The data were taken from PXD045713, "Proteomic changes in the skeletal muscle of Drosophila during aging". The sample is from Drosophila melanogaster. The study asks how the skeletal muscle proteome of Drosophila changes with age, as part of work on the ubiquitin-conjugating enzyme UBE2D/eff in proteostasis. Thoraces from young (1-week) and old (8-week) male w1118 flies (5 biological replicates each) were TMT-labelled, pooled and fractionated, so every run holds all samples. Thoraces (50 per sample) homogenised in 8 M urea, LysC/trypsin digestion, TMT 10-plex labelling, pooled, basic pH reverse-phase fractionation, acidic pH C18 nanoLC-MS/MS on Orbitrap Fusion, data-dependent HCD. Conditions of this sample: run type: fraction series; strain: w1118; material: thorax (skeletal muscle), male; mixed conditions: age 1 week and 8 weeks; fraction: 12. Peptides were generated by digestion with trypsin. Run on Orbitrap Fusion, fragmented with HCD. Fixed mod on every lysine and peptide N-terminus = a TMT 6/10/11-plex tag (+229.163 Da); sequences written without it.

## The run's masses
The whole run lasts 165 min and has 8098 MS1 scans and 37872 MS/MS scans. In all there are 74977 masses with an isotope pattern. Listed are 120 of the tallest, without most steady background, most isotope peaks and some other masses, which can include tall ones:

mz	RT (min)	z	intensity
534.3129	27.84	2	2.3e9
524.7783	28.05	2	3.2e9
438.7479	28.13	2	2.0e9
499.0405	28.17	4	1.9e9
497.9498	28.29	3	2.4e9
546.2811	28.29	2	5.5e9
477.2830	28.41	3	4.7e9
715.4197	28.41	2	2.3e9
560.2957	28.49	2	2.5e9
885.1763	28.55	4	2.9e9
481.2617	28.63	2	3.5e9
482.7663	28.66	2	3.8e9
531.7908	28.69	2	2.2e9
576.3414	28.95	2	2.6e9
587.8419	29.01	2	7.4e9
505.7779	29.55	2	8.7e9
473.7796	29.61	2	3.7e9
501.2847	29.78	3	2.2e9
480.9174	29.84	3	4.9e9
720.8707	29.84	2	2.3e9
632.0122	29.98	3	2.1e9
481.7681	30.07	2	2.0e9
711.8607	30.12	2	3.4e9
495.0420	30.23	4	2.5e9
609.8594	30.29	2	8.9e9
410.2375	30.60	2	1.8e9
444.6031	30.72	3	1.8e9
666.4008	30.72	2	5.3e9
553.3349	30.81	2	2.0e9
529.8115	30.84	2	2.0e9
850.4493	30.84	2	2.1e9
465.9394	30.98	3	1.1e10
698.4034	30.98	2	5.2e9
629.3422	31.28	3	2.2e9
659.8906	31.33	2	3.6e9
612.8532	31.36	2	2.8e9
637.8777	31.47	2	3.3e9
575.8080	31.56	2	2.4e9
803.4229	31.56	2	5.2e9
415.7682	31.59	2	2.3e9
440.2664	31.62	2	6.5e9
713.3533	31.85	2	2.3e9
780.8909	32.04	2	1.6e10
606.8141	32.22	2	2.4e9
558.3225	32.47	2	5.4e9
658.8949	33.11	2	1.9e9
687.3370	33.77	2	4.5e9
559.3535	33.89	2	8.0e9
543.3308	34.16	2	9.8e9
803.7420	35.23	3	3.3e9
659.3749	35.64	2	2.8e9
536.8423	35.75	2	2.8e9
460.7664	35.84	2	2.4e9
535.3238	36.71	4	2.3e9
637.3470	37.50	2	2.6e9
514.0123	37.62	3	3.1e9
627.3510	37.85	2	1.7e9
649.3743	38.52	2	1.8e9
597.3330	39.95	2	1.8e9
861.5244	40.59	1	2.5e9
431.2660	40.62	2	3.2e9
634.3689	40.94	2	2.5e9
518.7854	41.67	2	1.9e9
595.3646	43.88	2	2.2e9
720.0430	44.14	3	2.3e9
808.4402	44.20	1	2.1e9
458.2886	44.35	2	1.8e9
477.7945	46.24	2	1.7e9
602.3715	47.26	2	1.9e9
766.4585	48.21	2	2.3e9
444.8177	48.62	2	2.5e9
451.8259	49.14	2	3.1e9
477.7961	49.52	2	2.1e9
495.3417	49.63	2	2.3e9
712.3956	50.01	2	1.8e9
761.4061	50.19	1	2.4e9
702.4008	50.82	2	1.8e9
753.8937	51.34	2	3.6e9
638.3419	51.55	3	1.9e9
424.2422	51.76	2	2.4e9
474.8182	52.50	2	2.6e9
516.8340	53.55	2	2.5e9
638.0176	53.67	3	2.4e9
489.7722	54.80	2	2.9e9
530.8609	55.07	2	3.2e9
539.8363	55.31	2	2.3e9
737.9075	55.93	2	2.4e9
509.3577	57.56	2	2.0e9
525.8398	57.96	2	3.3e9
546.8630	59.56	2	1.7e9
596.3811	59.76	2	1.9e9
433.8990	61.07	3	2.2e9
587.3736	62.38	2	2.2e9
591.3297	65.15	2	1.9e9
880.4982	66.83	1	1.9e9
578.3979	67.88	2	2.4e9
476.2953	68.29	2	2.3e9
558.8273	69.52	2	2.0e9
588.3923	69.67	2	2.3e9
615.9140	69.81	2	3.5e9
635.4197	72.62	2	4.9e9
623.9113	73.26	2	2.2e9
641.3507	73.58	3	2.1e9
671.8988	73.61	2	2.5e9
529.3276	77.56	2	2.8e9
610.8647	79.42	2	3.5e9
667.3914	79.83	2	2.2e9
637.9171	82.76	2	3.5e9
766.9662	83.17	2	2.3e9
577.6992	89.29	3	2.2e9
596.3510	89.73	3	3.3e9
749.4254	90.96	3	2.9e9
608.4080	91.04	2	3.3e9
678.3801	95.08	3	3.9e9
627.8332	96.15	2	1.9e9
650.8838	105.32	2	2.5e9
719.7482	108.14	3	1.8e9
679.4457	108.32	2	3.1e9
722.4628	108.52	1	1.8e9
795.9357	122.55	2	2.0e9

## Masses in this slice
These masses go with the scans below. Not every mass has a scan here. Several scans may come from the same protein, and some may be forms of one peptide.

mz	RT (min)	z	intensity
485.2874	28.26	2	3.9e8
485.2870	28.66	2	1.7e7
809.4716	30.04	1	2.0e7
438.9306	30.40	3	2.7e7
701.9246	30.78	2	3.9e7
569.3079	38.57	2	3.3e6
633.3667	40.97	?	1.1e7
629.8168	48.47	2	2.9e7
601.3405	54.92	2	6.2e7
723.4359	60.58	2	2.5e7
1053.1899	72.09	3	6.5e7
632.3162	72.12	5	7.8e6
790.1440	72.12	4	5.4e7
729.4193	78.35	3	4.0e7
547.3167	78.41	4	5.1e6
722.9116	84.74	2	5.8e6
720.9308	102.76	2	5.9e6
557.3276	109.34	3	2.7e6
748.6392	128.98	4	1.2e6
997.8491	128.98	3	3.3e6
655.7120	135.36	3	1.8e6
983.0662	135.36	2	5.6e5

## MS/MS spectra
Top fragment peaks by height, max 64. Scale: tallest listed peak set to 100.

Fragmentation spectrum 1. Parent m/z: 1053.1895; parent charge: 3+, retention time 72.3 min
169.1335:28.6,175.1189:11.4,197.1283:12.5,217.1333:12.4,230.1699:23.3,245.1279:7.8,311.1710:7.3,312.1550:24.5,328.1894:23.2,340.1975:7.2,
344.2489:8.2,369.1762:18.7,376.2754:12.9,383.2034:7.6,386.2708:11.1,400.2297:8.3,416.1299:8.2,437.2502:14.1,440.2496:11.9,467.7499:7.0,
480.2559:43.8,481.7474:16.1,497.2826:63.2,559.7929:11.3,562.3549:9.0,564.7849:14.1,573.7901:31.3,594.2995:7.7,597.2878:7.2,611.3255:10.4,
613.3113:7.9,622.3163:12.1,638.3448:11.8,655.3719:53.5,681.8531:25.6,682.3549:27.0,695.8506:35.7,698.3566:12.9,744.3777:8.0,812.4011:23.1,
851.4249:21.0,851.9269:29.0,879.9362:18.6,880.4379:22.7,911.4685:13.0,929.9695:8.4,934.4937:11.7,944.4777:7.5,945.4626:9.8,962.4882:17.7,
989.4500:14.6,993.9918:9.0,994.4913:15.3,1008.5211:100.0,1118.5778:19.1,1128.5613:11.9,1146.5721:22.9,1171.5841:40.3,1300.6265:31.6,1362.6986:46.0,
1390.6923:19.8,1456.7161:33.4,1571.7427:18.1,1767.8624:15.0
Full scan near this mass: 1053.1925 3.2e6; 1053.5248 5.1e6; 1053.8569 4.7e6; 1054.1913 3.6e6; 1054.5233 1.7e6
Putative IDs: {"RGPDYGSPSPFPVDGVEYPVNSNPPQR": 0.99}
Ion assignments: 169.1335 int(PV-28) | 175.1189 y1 | 197.1283 int(PV) | 217.1333 int(PF-28) | 230.1699 intact tag | 245.1279 int(PF) | 311.1710 int(PVN) | 312.1550 int(PVD) | 328.1894 b4^2 | 369.1762 int(SPSP) | 383.2034 y3-17 | 386.2708 b1 | 400.2297 y3 | 480.2559 y4-17 | 481.7474 b7^2 | 497.2826 y4 | 564.7849 b9-18^2 | 573.7901 b9^2 | 594.2995 y5-17 | 597.2878 int(PVDGVE) | 611.3255 y5 | 613.3113 b10-18^2 | 622.3163 b10^2 | 638.3448 b4-17 | 655.3719 b4 | 695.8506 b11^2 | 698.3566 y6 | 744.3777 b12^2 | 812.4011 y7 | 851.4249 b14^2 | 851.9269 b14^2 iso1 | 879.9362 b15^2 | 880.4379 b15^2 iso1 | 911.4685 y8 | 934.4937 a7 | 944.4777 b7-18 | 945.4626 b7-17 | 962.4882 b7 | 993.9918 b17^2 | 994.4913 b17^2 iso1 | 1008.5211 y9 | 1118.5778 a9 | 1128.5613 b9-18 | 1146.5721 b9 | 1171.5841 y10 | 1300.6265 y11 | 1362.6986 a11 | 1390.6923 b11 | 1456.7161 y13 | 1571.7427 y14 | 1767.8624 y16

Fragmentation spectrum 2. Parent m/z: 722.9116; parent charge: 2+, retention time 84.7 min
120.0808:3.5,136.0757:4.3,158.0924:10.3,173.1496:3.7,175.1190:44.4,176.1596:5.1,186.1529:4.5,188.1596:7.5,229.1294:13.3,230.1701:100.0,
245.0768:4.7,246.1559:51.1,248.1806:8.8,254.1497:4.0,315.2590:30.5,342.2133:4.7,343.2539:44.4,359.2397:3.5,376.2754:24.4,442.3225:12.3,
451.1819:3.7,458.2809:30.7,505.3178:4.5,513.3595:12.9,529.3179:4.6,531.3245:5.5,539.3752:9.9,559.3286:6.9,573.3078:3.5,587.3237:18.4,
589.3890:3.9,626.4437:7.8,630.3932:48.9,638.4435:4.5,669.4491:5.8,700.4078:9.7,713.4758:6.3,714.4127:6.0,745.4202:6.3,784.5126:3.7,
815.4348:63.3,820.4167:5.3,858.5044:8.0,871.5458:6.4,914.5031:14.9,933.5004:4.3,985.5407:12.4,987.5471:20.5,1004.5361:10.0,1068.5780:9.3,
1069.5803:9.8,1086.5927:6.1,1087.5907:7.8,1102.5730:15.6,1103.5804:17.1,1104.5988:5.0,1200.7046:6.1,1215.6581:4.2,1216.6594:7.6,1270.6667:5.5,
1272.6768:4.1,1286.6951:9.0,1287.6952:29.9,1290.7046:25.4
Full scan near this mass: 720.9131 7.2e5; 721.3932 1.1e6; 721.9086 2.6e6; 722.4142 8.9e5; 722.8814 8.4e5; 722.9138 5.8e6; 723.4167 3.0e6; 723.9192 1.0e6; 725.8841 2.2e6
Putative IDs: {"IDEIDVATLAR": 0.99}
Ion assignments: 158.0924 y1-17 | 175.1190 y1 | 229.1294 y2-17 | 230.1701 intact tag | 245.0768 int(DE) | 246.1559 y2 | 315.2590 a1 | 342.2133 y3-17 | 343.2539 b1 | 359.2397 y3 | 458.2809 b2 | 531.3245 y5 | 559.3286 a3 | 587.3237 b3 | 630.3932 y6 | 700.4078 b4 | 745.4202 y7 | 815.4348 b5 | 858.5044 y8 | 914.5031 b6 | 985.5407 b7 | 987.5471 y9 | 1068.5780 b8-18 | 1069.5803 b8-18 iso1 | 1086.5927 b8 | 1087.5907 b8 iso1 | 1102.5730 y10 | 1103.5804 y10 iso1

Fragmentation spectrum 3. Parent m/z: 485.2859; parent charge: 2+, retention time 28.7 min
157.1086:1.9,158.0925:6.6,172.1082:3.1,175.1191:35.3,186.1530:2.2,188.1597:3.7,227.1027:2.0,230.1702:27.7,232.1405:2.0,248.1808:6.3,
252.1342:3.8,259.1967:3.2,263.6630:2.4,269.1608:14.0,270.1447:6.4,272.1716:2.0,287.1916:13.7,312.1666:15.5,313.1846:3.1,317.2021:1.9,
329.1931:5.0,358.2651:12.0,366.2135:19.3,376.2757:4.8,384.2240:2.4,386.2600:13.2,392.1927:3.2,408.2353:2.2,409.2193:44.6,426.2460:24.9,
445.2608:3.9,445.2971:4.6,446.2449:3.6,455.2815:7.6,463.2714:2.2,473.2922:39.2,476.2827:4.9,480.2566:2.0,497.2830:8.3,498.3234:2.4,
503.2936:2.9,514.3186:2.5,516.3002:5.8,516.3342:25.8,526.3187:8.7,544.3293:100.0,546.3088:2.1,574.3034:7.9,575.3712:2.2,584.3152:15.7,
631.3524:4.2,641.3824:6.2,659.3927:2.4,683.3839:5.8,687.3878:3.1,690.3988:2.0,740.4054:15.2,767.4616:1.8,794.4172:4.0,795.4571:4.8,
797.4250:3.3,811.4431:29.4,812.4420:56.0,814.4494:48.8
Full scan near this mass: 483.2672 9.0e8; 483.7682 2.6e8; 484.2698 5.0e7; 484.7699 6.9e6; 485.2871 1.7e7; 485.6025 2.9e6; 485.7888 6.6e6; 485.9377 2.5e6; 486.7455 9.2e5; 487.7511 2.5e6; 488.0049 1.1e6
Putative IDs: {"GVSPQPR": 0.95}
Ion assignments: 157.1086 y1-18 | 158.0925 y1-17 | 175.1191 y1 | 230.1702 intact tag | 259.1967 a1 | 272.1716 y2 | 287.1916 b1 | 358.2651 a2 | 386.2600 b2 | 445.2971 a3 | 455.2815 b3-18 | 473.2922 b3 | 476.2827 parent-18^2 | 480.2566 y4-17 | 497.2830 y4 | 584.3152 y5 | 683.3839 y6 | 767.4616 a6 | 795.4571 b6

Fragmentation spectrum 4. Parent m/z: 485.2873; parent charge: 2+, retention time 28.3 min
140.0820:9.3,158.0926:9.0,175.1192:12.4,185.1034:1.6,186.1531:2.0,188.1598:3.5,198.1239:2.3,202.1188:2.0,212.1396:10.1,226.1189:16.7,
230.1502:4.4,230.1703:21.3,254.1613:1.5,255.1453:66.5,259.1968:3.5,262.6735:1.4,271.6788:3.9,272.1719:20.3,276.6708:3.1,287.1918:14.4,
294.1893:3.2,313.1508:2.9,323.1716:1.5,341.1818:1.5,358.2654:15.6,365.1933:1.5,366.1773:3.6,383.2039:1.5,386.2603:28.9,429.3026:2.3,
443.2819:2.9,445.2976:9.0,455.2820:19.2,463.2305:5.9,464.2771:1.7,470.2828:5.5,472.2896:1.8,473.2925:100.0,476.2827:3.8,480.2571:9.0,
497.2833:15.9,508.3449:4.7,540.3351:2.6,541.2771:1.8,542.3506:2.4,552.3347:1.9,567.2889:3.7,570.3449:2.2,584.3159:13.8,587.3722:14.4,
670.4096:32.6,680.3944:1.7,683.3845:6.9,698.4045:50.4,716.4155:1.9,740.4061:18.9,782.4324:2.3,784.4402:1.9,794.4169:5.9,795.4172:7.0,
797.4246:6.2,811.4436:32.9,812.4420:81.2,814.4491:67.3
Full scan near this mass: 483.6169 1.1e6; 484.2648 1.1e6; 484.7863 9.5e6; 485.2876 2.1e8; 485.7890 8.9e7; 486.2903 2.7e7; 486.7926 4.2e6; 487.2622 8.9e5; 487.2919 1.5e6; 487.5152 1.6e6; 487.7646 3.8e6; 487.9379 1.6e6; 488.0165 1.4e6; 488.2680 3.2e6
The same precursor as scan 3 and at about the same time. Recurring here: scan 3's b1, b2, b3, y1, y2, y4, y5 and y6.
Putative IDs: {"GVSPQPR": 0.99}
Ion assignments: 158.0926 y1-17 | 175.1192 y1 | 198.1239 int(PQ-28) | 226.1189 int(PQ) | 230.1703 intact tag | 254.1613 y2-18 | 255.1453 y2-17 | 259.1968 a1 | 272.1719 y2 | 287.1918 b1 | 313.1508 int(SPQ) | 323.1716 int(PQP) | 358.2654 a2 | 383.2039 y3-17 | 386.2603 b2 | 445.2976 a3 | 455.2820 b3-18 | 473.2925 b3 | 476.2827 parent-18^2 | 480.2571 y4-17 | 497.2833 y4 | 542.3506 a4 | 552.3347 b4-18 | 567.2889 y5-17 | 570.3449 b4 | 584.3159 y5 | 670.4096 a5 | 680.3944 b5-18 | 683.3845 y6 | 698.4045 b5

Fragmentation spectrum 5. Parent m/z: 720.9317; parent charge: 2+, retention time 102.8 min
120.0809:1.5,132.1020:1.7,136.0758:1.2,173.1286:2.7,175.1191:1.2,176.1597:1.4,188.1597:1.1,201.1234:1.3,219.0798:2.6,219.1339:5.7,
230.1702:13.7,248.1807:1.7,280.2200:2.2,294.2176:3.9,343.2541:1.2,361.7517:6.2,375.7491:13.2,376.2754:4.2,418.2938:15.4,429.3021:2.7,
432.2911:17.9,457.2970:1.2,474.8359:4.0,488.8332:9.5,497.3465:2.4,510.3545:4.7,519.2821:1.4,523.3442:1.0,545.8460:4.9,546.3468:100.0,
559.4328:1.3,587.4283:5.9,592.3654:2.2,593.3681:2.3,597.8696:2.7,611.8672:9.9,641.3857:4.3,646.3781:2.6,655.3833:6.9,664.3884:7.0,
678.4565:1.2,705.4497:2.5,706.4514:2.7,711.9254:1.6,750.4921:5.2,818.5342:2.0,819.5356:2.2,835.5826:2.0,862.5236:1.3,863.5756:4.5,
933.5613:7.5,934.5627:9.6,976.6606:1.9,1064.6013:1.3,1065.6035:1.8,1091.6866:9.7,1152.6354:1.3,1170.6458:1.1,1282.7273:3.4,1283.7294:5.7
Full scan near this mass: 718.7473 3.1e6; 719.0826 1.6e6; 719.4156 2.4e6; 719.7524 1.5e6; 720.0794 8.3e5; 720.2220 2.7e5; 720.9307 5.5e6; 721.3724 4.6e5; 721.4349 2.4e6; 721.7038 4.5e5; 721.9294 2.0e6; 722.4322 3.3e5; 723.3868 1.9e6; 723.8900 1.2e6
Putative IDs: {"KYILDMSI": 0.99}
Ion assignments: 132.1020 y1 | 136.0758 Imm-Y | 201.1234 y2-18 | 219.0798 int(MS) | 219.1339 y2 | 230.1702 intact tag | 488.8332 b4^2 | 546.3468 b5^2 | 559.4328 a1 | 587.4283 b1 | 611.8672 b6^2 | 646.3781 b7-18^2 | 655.3833 b7^2 | 711.9254 parent-18^2 | 750.4921 b2 | 835.5826 a3 | 863.5756 b3 | 976.6606 b4 | 1091.6866 b5

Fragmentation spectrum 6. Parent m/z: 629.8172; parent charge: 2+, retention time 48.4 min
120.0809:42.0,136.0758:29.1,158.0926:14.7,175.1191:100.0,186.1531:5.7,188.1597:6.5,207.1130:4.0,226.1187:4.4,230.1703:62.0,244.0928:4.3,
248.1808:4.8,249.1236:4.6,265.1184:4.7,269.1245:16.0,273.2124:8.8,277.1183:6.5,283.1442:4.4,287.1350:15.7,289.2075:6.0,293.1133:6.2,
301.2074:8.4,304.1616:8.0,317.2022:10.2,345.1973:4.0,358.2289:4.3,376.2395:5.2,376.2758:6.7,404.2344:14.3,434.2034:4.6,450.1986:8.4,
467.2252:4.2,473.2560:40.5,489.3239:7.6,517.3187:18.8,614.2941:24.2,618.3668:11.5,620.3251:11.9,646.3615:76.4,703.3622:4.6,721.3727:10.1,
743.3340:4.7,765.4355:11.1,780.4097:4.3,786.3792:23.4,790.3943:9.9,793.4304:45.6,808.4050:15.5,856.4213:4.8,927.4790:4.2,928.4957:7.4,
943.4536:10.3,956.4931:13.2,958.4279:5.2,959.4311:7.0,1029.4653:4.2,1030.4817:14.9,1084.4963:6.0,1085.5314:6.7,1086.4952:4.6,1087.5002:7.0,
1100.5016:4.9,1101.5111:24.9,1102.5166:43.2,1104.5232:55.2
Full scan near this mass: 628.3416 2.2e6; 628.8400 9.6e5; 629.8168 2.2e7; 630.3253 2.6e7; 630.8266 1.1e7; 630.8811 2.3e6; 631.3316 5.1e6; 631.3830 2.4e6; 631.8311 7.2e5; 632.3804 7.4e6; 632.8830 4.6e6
Putative IDs: {"AGDFTSFER": 0.99}
Ion assignments: 120.0809 Imm-F | 158.0926 y1-17 | 175.1191 y1 | 230.1703 intact tag | 273.2124 a1 | 287.1350 y2-17 | 301.2074 b1 | 304.1616 y2 | 358.2289 b2 | 434.2034 y3-17 | 473.2560 b3 | 620.3251 b4 | 703.3622 b5-18 | 721.3727 b5 | 780.4097 a6 | 786.3792 y6 | 790.3943 b6-18 | 808.4050 b6 | 958.4279 y8

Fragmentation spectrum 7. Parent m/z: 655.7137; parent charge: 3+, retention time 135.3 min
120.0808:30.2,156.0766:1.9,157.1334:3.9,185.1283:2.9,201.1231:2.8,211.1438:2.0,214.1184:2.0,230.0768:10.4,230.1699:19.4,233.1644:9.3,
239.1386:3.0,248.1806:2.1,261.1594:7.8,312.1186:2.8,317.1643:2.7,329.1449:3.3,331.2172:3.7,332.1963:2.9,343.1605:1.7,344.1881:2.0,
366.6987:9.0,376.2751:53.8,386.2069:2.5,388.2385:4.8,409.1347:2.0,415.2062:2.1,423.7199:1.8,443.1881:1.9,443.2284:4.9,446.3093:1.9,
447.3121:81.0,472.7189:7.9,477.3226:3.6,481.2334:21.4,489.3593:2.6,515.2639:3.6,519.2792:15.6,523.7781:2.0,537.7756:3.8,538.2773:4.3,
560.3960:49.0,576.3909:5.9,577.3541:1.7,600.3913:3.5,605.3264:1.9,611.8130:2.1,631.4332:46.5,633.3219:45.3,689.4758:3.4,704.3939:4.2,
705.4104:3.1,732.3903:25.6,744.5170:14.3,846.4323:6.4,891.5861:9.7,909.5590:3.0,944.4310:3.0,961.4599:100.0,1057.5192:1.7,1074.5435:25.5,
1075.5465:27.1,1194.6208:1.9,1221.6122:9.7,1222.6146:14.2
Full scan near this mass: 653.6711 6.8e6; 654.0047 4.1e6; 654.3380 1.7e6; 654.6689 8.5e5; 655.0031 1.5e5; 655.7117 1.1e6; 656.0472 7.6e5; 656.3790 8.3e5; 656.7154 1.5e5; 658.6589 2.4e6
Putative IDs: {"TGMNVNDIFLAIAK": 0.99}
Ion assignments: 120.0808 Imm-F | 157.1334 int(LA-28) | 185.1283 int(LA) | 214.1184 int(NV) | 230.0768 int(ND) | 230.1699 intact tag | 233.1644 int(IF-28) | 261.1594 int(IF) | 329.1449 int(VND) | 331.2172 b1 | 332.1963 int(FLA) | 343.1605 int(NDI) | 376.2751 y1 | 388.2385 b2 | 443.1881 int(NVND) | 447.3121 y2 | 519.2792 b3 | 560.3960 y3 | 605.3264 a4 | 631.4332 y4 | 633.3219 b4 | 704.3939 a5 | 732.3903 b5 | 744.5170 y5 | 846.4323 b6 | 891.5861 y6 | 944.4310 b7-17 | 961.4599 b7 | 1057.5192 b8-17 | 1074.5435 b8 | 1075.5465 b8 iso1 | 1221.6122 b9 | 1222.6146 b9 iso1

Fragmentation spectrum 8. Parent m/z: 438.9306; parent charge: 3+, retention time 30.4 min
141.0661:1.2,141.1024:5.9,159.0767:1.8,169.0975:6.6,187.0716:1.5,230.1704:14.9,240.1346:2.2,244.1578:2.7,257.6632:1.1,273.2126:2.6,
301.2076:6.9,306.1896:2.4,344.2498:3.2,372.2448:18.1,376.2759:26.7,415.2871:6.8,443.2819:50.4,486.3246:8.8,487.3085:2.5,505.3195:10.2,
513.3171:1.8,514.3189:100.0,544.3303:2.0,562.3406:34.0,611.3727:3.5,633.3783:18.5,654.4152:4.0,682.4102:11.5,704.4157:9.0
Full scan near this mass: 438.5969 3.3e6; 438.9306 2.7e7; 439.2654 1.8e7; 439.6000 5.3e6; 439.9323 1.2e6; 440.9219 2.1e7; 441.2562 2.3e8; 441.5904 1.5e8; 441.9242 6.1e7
Putative IDs: {"AAAAPAAGEK": 0.99}
Ion assignments: 141.1024 int(AP-28) | 159.0767 int(GE-28) | 169.0975 int(AP) | 187.0716 int(GE) | 230.1704 intact tag | 240.1346 int(AAP) | 244.1578 y2-18^2 | 273.2126 a1 | 301.2076 b1 | 344.2498 a2 | 372.2448 b2 | 376.2759 y1 | 415.2871 a3 | 443.2819 b3 | 486.3246 a4 | 487.3085 y2-18 | 505.3195 y2 | 514.3189 b4 | 544.3303 y3-18 | 562.3406 y3 | 611.3727 b5 | 633.3783 y4 | 654.4152 a6 | 682.4102 b6 | 704.4157 y5

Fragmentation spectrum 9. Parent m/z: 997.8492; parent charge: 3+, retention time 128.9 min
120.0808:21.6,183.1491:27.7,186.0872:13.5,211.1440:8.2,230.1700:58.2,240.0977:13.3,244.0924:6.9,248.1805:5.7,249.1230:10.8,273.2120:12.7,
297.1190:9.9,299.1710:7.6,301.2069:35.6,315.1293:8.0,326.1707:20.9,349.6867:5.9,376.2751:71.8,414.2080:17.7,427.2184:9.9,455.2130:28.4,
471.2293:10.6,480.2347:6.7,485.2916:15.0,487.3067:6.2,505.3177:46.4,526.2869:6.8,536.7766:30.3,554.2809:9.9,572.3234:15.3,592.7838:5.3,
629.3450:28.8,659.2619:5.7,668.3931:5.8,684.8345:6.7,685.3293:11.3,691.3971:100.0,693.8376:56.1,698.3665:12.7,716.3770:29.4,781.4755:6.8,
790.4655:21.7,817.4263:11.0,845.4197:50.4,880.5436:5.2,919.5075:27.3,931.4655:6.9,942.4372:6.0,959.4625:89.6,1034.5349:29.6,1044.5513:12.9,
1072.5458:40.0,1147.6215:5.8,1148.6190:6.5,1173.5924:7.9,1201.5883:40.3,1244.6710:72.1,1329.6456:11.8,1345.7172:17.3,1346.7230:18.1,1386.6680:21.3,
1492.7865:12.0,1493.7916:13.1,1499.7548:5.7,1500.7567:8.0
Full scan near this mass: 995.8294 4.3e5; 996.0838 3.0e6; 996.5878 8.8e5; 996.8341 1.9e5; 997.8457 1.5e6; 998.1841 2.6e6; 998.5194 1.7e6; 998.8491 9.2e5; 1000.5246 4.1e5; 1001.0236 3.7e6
Putative IDs: {"APSSGSENLEQGLFTPIDEVWEK": 0.99}
Ion assignments: 120.0808 Imm-F | 183.1491 int(PI-28) | 186.0872 int(QG) | 211.1440 int(PI) | 230.1700 intact tag | 244.0924 int(EN) | 249.1230 int(FT) | 273.2120 a1 | 297.1190 int(EQG-18) | 299.1710 int(QGL) | 301.2069 b1 | 315.1293 int(EQG) | 326.1707 int(PID) | 376.2751 y1 | 427.2184 int(TPID) | 455.2130 int(PIDE) | 485.2916 b3 | 487.3067 y2-18 | 505.3177 y2 | 554.2809 int(PIDEV) | 572.3234 b4 | 629.3450 b5 | 691.3971 y3 | 698.3665 b6-18 | 716.3770 b6 | 790.4655 y4 | 817.4263 a7 | 845.4197 b7 | 919.5075 y5 | 931.4655 a8 | 942.4372 b8-17 | 959.4625 b8 | 1034.5349 y6 | 1044.5513 a9 | 1072.5458 b9 | 1147.6215 y7 | 1148.6190 y7 iso1 | 1173.5924 y18-17^2 | 1201.5883 b10 | 1244.6710 y8 | 1329.6456 b11 | 1345.7172 y9 | 1346.7230 y9 iso1 | 1386.6680 b12 | 1492.7865 y10 | 1493.7916 y10 iso1 | 1499.7548 b13 | 1500.7567 b13 iso1

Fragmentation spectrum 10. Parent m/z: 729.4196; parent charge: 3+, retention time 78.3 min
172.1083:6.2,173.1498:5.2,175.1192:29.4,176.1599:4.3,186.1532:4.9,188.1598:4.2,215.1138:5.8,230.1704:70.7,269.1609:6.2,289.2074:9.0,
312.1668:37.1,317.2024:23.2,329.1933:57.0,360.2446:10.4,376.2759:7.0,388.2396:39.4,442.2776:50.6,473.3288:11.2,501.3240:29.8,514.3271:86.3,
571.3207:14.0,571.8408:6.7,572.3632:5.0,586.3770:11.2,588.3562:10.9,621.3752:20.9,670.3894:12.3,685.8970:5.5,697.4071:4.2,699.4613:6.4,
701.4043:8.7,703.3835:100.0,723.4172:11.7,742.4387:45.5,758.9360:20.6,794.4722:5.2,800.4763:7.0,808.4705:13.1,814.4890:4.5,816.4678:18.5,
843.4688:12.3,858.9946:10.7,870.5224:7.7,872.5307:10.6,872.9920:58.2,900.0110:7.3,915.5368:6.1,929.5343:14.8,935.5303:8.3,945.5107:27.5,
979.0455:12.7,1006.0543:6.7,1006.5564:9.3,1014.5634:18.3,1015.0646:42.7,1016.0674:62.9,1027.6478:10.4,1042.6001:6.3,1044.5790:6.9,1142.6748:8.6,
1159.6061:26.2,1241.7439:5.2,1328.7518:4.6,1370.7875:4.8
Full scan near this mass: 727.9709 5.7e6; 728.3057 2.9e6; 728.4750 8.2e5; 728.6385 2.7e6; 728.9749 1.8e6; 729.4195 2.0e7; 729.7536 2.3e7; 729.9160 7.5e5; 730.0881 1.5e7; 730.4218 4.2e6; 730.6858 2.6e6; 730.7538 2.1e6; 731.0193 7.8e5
Putative IDs: {"SAISDIEVDKVEIPGR": 0.99}
Ion assignments: 175.1192 y1 | 215.1138 y2-17 | 230.1704 intact tag | 289.2074 a1 | 312.1668 y3-17 | 317.2024 b1 | 329.1933 y3 | 360.2446 a2 | 388.2396 b2 | 442.2776 y4 | 473.3288 a3 | 501.3240 b3 | 514.3271 y7^2 | 571.3207 y5 | 571.8408 y8^2 | 572.3632 int(VDK) | 586.3770 int(KVE) | 588.3562 b4 | 621.3752 y9^2 | 670.3894 y6 | 685.8970 y10^2 | 699.4613 int(KVEI) | 701.4043 int(EVDK) | 703.3835 b5 | 723.4172 parent-18^3 | 742.4387 y11^2 | 758.9360 b10^2 | 808.4705 b11^2 | 816.4678 b6 | 843.4688 y13^2 | 872.9920 b12^2 | 900.0110 y14^2 | 929.5343 b13^2 | 935.5303 y15^2 | 945.5107 b7 | 1027.6478 y7 | 1044.5790 b8 | 1142.6748 y8 | 1159.6061 b9 | 1241.7439 y9 | 1370.7875 y10

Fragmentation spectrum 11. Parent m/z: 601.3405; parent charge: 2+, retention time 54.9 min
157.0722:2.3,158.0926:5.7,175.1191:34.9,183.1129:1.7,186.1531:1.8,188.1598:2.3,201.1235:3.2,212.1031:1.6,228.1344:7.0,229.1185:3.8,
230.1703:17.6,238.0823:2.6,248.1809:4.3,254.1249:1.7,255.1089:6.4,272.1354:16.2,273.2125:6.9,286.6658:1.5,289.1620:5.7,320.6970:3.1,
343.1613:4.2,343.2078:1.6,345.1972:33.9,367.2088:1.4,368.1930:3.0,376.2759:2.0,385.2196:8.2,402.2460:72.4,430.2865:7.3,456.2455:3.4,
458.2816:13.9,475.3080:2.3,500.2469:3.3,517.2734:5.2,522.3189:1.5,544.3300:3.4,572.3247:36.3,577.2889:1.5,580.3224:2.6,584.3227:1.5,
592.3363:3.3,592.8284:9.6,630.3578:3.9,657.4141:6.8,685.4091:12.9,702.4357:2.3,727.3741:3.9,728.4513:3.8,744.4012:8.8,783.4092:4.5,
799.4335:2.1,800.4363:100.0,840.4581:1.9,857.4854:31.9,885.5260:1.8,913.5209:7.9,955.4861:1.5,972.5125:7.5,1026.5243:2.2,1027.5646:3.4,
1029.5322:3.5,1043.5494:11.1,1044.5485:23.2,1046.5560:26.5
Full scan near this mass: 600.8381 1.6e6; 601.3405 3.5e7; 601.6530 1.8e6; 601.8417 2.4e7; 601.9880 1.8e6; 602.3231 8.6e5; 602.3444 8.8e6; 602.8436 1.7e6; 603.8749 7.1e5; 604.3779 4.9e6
Putative IDs: {"DINLDINR": 0.99}
Ion assignments: 158.0926 y1-17 | 175.1191 y1 | 201.1235 int(LD-28) | 228.1344 int(IN) | 229.1185 int(LD) | 230.1703 intact tag | 272.1354 y2-17 | 289.1620 y2 | 343.1613 int(NLD) | 345.1972 b1 | 385.2196 y3-17 | 402.2460 y3 | 430.2865 a2 | 456.2455 int(INLD) | 458.2816 b2 | 500.2469 y4-17 | 517.2734 y4 | 544.3300 a3 | 572.3247 b3 | 592.3363 parent-18^2 | 592.8284 parent-17^2 | 630.3578 y5 | 657.4141 a4 | 685.4091 b4 | 727.3741 y6-17 | 744.4012 y6 | 783.4092 b5-17 | 800.4363 b5 | 840.4581 y7-17 | 857.4854 y7 | 885.5260 a6 | 913.5209 b6 | 1027.5646 b7

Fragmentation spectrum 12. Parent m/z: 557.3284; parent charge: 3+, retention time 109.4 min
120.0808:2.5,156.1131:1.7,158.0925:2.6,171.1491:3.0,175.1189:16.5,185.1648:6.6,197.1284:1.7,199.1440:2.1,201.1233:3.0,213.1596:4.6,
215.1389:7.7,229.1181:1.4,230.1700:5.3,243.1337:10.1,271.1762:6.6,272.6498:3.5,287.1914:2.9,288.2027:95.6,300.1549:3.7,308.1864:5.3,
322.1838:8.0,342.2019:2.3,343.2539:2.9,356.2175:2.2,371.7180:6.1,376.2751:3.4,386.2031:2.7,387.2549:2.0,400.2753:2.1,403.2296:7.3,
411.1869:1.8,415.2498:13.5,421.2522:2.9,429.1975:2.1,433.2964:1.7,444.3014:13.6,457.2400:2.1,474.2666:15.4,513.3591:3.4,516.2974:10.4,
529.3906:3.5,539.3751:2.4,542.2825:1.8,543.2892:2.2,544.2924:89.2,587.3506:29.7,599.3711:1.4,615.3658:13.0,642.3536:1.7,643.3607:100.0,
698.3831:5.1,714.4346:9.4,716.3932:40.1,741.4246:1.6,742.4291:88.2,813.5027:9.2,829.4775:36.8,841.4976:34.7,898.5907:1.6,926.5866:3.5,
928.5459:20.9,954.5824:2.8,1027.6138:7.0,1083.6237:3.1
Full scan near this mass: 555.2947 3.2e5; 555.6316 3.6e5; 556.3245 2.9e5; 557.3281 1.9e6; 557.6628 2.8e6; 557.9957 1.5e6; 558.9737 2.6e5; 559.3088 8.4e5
Putative IDs: {"GQEVVVLELADIR": 0.99}
Ion assignments: 158.0925 y1-17 | 171.1491 int(VV-28) | 175.1189 y1 | 185.1648 int(VL-28) | 199.1440 int(VV) | 201.1233 int(EV-28) | 213.1596 int(VL) | 215.1389 int(LE-28) | 229.1181 int(EV) | 230.1700 intact tag | 243.1337 int(LE) | 271.1762 y2-17 | 287.1914 b1 | 288.2027 y2 | 300.1549 int(LAD) | 342.2019 int(VLE) | 356.2175 int(LEL) | 386.2031 y3-17 | 387.2549 a2 | 403.2296 y3 | 415.2498 b2 | 429.1975 int(ELAD) | 457.2400 y4-17 | 474.2666 y4 | 516.2974 a3 | 544.2924 b3 | 587.3506 y5 | 615.3658 a4 | 643.3607 b4 | 698.3831 y6-18 | 714.4346 a5 | 716.3932 y6 | 742.4291 b5 | 813.5027 a6 | 829.4775 y7 | 841.4976 b6 | 926.5866 a7 | 928.5459 y8 | 954.5824 b7 | 1027.6138 y9 | 1083.6237 b8

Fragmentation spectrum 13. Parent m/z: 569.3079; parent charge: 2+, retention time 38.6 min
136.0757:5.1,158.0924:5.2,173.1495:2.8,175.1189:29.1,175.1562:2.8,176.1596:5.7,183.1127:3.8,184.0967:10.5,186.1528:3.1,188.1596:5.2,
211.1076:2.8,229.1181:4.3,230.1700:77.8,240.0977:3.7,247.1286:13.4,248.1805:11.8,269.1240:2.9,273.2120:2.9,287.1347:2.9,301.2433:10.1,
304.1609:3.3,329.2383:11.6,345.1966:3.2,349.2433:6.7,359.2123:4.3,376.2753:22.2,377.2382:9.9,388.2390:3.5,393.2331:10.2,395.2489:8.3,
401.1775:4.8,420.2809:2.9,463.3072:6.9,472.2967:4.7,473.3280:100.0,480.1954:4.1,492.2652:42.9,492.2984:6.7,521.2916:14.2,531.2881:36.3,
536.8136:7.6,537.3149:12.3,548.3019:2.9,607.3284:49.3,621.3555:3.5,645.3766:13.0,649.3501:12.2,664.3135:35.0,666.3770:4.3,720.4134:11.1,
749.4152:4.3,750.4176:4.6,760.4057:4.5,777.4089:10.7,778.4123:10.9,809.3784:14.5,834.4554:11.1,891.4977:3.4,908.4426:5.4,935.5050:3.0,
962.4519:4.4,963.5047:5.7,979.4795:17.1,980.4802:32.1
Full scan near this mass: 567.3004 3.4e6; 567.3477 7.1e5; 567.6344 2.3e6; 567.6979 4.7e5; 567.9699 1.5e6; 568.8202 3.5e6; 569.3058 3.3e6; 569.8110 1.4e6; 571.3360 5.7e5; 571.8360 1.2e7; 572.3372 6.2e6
Putative IDs: {"VYDLNER": 0.99}
Ion assignments: 136.0757 Imm-Y | 158.0924 y1-17 | 175.1189 y1 | 230.1700 intact tag | 287.1347 y2-17 | 301.2433 a1 | 304.1609 y2 | 329.2383 b1 | 401.1775 y3-17 | 492.2984 b2 | 531.2881 y4 | 607.3284 b3 | 720.4134 b4 | 809.3784 y6 | 834.4554 b5 | 935.5050 a6 | 963.5047 b6

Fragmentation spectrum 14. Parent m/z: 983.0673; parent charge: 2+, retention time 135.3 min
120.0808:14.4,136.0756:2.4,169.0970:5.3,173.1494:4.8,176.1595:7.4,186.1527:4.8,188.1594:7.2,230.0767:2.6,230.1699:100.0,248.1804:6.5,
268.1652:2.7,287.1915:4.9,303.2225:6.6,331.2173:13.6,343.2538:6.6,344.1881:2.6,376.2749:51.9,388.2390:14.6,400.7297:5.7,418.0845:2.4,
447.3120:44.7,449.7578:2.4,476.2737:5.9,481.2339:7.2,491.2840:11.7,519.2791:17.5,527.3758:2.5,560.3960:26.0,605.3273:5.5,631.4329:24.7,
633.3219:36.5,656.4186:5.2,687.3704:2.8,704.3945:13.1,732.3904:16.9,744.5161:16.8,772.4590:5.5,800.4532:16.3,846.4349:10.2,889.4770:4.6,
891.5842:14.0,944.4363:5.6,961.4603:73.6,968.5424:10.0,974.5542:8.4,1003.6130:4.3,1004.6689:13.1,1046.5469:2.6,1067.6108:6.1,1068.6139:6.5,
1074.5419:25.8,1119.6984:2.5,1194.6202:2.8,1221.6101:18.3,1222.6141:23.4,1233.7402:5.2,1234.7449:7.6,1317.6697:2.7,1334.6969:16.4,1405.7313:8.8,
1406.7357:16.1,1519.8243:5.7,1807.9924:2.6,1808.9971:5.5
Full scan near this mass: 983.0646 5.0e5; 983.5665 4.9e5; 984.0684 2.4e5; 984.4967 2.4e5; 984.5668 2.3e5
Same neutral mass as scan 7, at another charge and at about the same time. Shared peaks include that scan's b8, b9, y1, y2, y3, y4, y5 and y6.
Putative IDs: {"TGMNVNDIFLAIAK": 0.99}
Ion assignments: 120.0808 Imm-F | 230.0767 int(ND) | 230.1699 intact tag | 303.2225 a1 | 331.2173 b1 | 376.2749 y1 | 388.2390 b2 | 447.3120 y2 | 491.2840 a3 | 519.2791 b3 | 560.3960 y3 | 605.3273 a4 | 631.4329 y4 | 633.3219 b4 | 704.3945 a5 | 732.3904 b5 | 744.5161 y5 | 846.4349 b6 | 891.5842 y6 | 944.4363 b7-17 | 961.4603 b7 | 974.5542 parent-17^2 | 1004.6689 y7 | 1046.5469 a8 | 1074.5419 b8 | 1119.6984 y8 | 1221.6101 b9 | 1222.6141 b9 iso1 | 1233.7402 y9 | 1234.7449 y9 iso1 | 1317.6697 b10-17 | 1334.6969 b10 | 1405.7313 b11

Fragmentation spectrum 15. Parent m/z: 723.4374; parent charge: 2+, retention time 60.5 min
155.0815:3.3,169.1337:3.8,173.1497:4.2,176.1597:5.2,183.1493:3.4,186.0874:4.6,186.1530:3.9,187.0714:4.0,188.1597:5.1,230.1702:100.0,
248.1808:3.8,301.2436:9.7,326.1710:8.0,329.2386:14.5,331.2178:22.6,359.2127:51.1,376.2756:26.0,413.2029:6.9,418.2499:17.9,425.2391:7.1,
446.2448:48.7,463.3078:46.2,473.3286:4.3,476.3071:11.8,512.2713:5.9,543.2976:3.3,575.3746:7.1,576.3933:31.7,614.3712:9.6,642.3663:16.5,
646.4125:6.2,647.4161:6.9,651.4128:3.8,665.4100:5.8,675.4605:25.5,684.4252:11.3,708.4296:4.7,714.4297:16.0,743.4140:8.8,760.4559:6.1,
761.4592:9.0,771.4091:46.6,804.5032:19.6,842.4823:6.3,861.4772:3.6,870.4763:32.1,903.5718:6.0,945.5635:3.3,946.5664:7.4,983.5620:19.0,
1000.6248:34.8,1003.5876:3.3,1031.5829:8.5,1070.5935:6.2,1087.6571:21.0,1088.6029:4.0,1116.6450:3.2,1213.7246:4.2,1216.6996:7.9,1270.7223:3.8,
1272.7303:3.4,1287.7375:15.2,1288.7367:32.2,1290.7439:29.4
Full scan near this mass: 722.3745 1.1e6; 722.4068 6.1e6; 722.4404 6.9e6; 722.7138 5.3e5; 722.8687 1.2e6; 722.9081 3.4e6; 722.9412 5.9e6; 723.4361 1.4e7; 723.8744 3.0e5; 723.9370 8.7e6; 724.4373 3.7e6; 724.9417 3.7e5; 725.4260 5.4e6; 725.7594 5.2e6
Putative IDs: {"ESPVEVISK": 0.99}
Ion assignments: 230.1702 intact tag | 326.1710 int(PVE) | 331.2178 a1 | 359.2127 b1 | 376.2756 y1 | 413.2029 int(SPVE) | 418.2499 a2 | 425.2391 int(PVEV) | 446.2448 b2 | 463.3078 y2 | 543.2976 b3 | 576.3933 y3 | 614.3712 a4 | 642.3663 b4 | 675.4605 y4 | 714.4297 parent-18^2 | 743.4140 a5 | 771.4091 b5 | 804.5032 y5 | 842.4823 a6 | 870.4763 b6 | 903.5718 y6 | 983.5620 b7 | 1000.6248 y7 | 1070.5935 b8 | 1087.6571 y8

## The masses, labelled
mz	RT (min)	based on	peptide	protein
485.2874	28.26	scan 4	GVSPQPR	Uncharacterized protein, isoform C (Q0E980)
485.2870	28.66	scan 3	GVSPQPR	Uncharacterized protein, isoform C (Q0E980)
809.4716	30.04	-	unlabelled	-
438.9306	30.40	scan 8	AAAAPAAGEK	ValRS
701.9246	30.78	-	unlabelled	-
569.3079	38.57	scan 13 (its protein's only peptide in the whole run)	VYDLNER	lt (rests on one peptide)
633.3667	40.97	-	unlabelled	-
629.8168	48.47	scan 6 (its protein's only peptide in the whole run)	AGDFTSFER	EMC1 (rests on one peptide)
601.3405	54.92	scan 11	DINLDINR	ValRS
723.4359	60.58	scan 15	ESPVEVISK	Nup160
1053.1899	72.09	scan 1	RGPDYGSPSPFPVDGVEYPVNSNPPQR	Uncharacterized protein, isoform C (Q0E980)
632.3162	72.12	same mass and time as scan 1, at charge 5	RGPDYGSPSPFPVDGVEYPVNSNPPQR	Uncharacterized protein, isoform C (Q0E980)
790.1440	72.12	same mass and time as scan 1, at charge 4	RGPDYGSPSPFPVDGVEYPVNSNPPQR	Uncharacterized protein, isoform C (Q0E980)
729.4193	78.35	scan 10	SAISDIEVDKVEIPGR	ValRS
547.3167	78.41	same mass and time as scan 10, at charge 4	SAISDIEVDKVEIPGR	ValRS
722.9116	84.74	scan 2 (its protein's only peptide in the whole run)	IDEIDVATLAR	Rai1 (rests on one peptide)
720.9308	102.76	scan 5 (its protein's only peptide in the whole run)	KYILDMSI	Mecr (rests on one peptide)
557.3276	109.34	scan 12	GQEVVVLELADIR	Nup160
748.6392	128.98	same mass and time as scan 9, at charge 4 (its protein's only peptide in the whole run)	APSSGSENLEQGLFTPIDEVWEK	Ubr3 (rests on one peptide)
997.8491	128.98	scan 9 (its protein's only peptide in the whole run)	APSSGSENLEQGLFTPIDEVWEK	Ubr3 (rests on one peptide)
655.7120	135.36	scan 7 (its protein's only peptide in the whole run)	TGMNVNDIFLAIAK	Rab5 (rests on one peptide)
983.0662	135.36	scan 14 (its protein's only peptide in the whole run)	TGMNVNDIFLAIAK	Rab5 (rests on one peptide)

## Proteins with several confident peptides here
- Scans 1, 3 and 4: 2 peptides of Uncharacterized protein, isoform C (Dmel\CG8547, Q0E980). These scans cover residues 329-335 and 474-500 of its 618 residues.
- Scans 8, 10 and 11: 3 peptides of Valine--tRNA ligase (ValRS, A0A0B4KF06). These scans cover residues 48-57, 277-292 and 733-740 of its 1055 residues.
- Scans 12 and 15: 2 peptides of Nuclear pore complex protein Nup160 homolog (Nup160, Q9VKJ3). These scans cover residues 588-596 and 1141-1153 of its 1411 residues.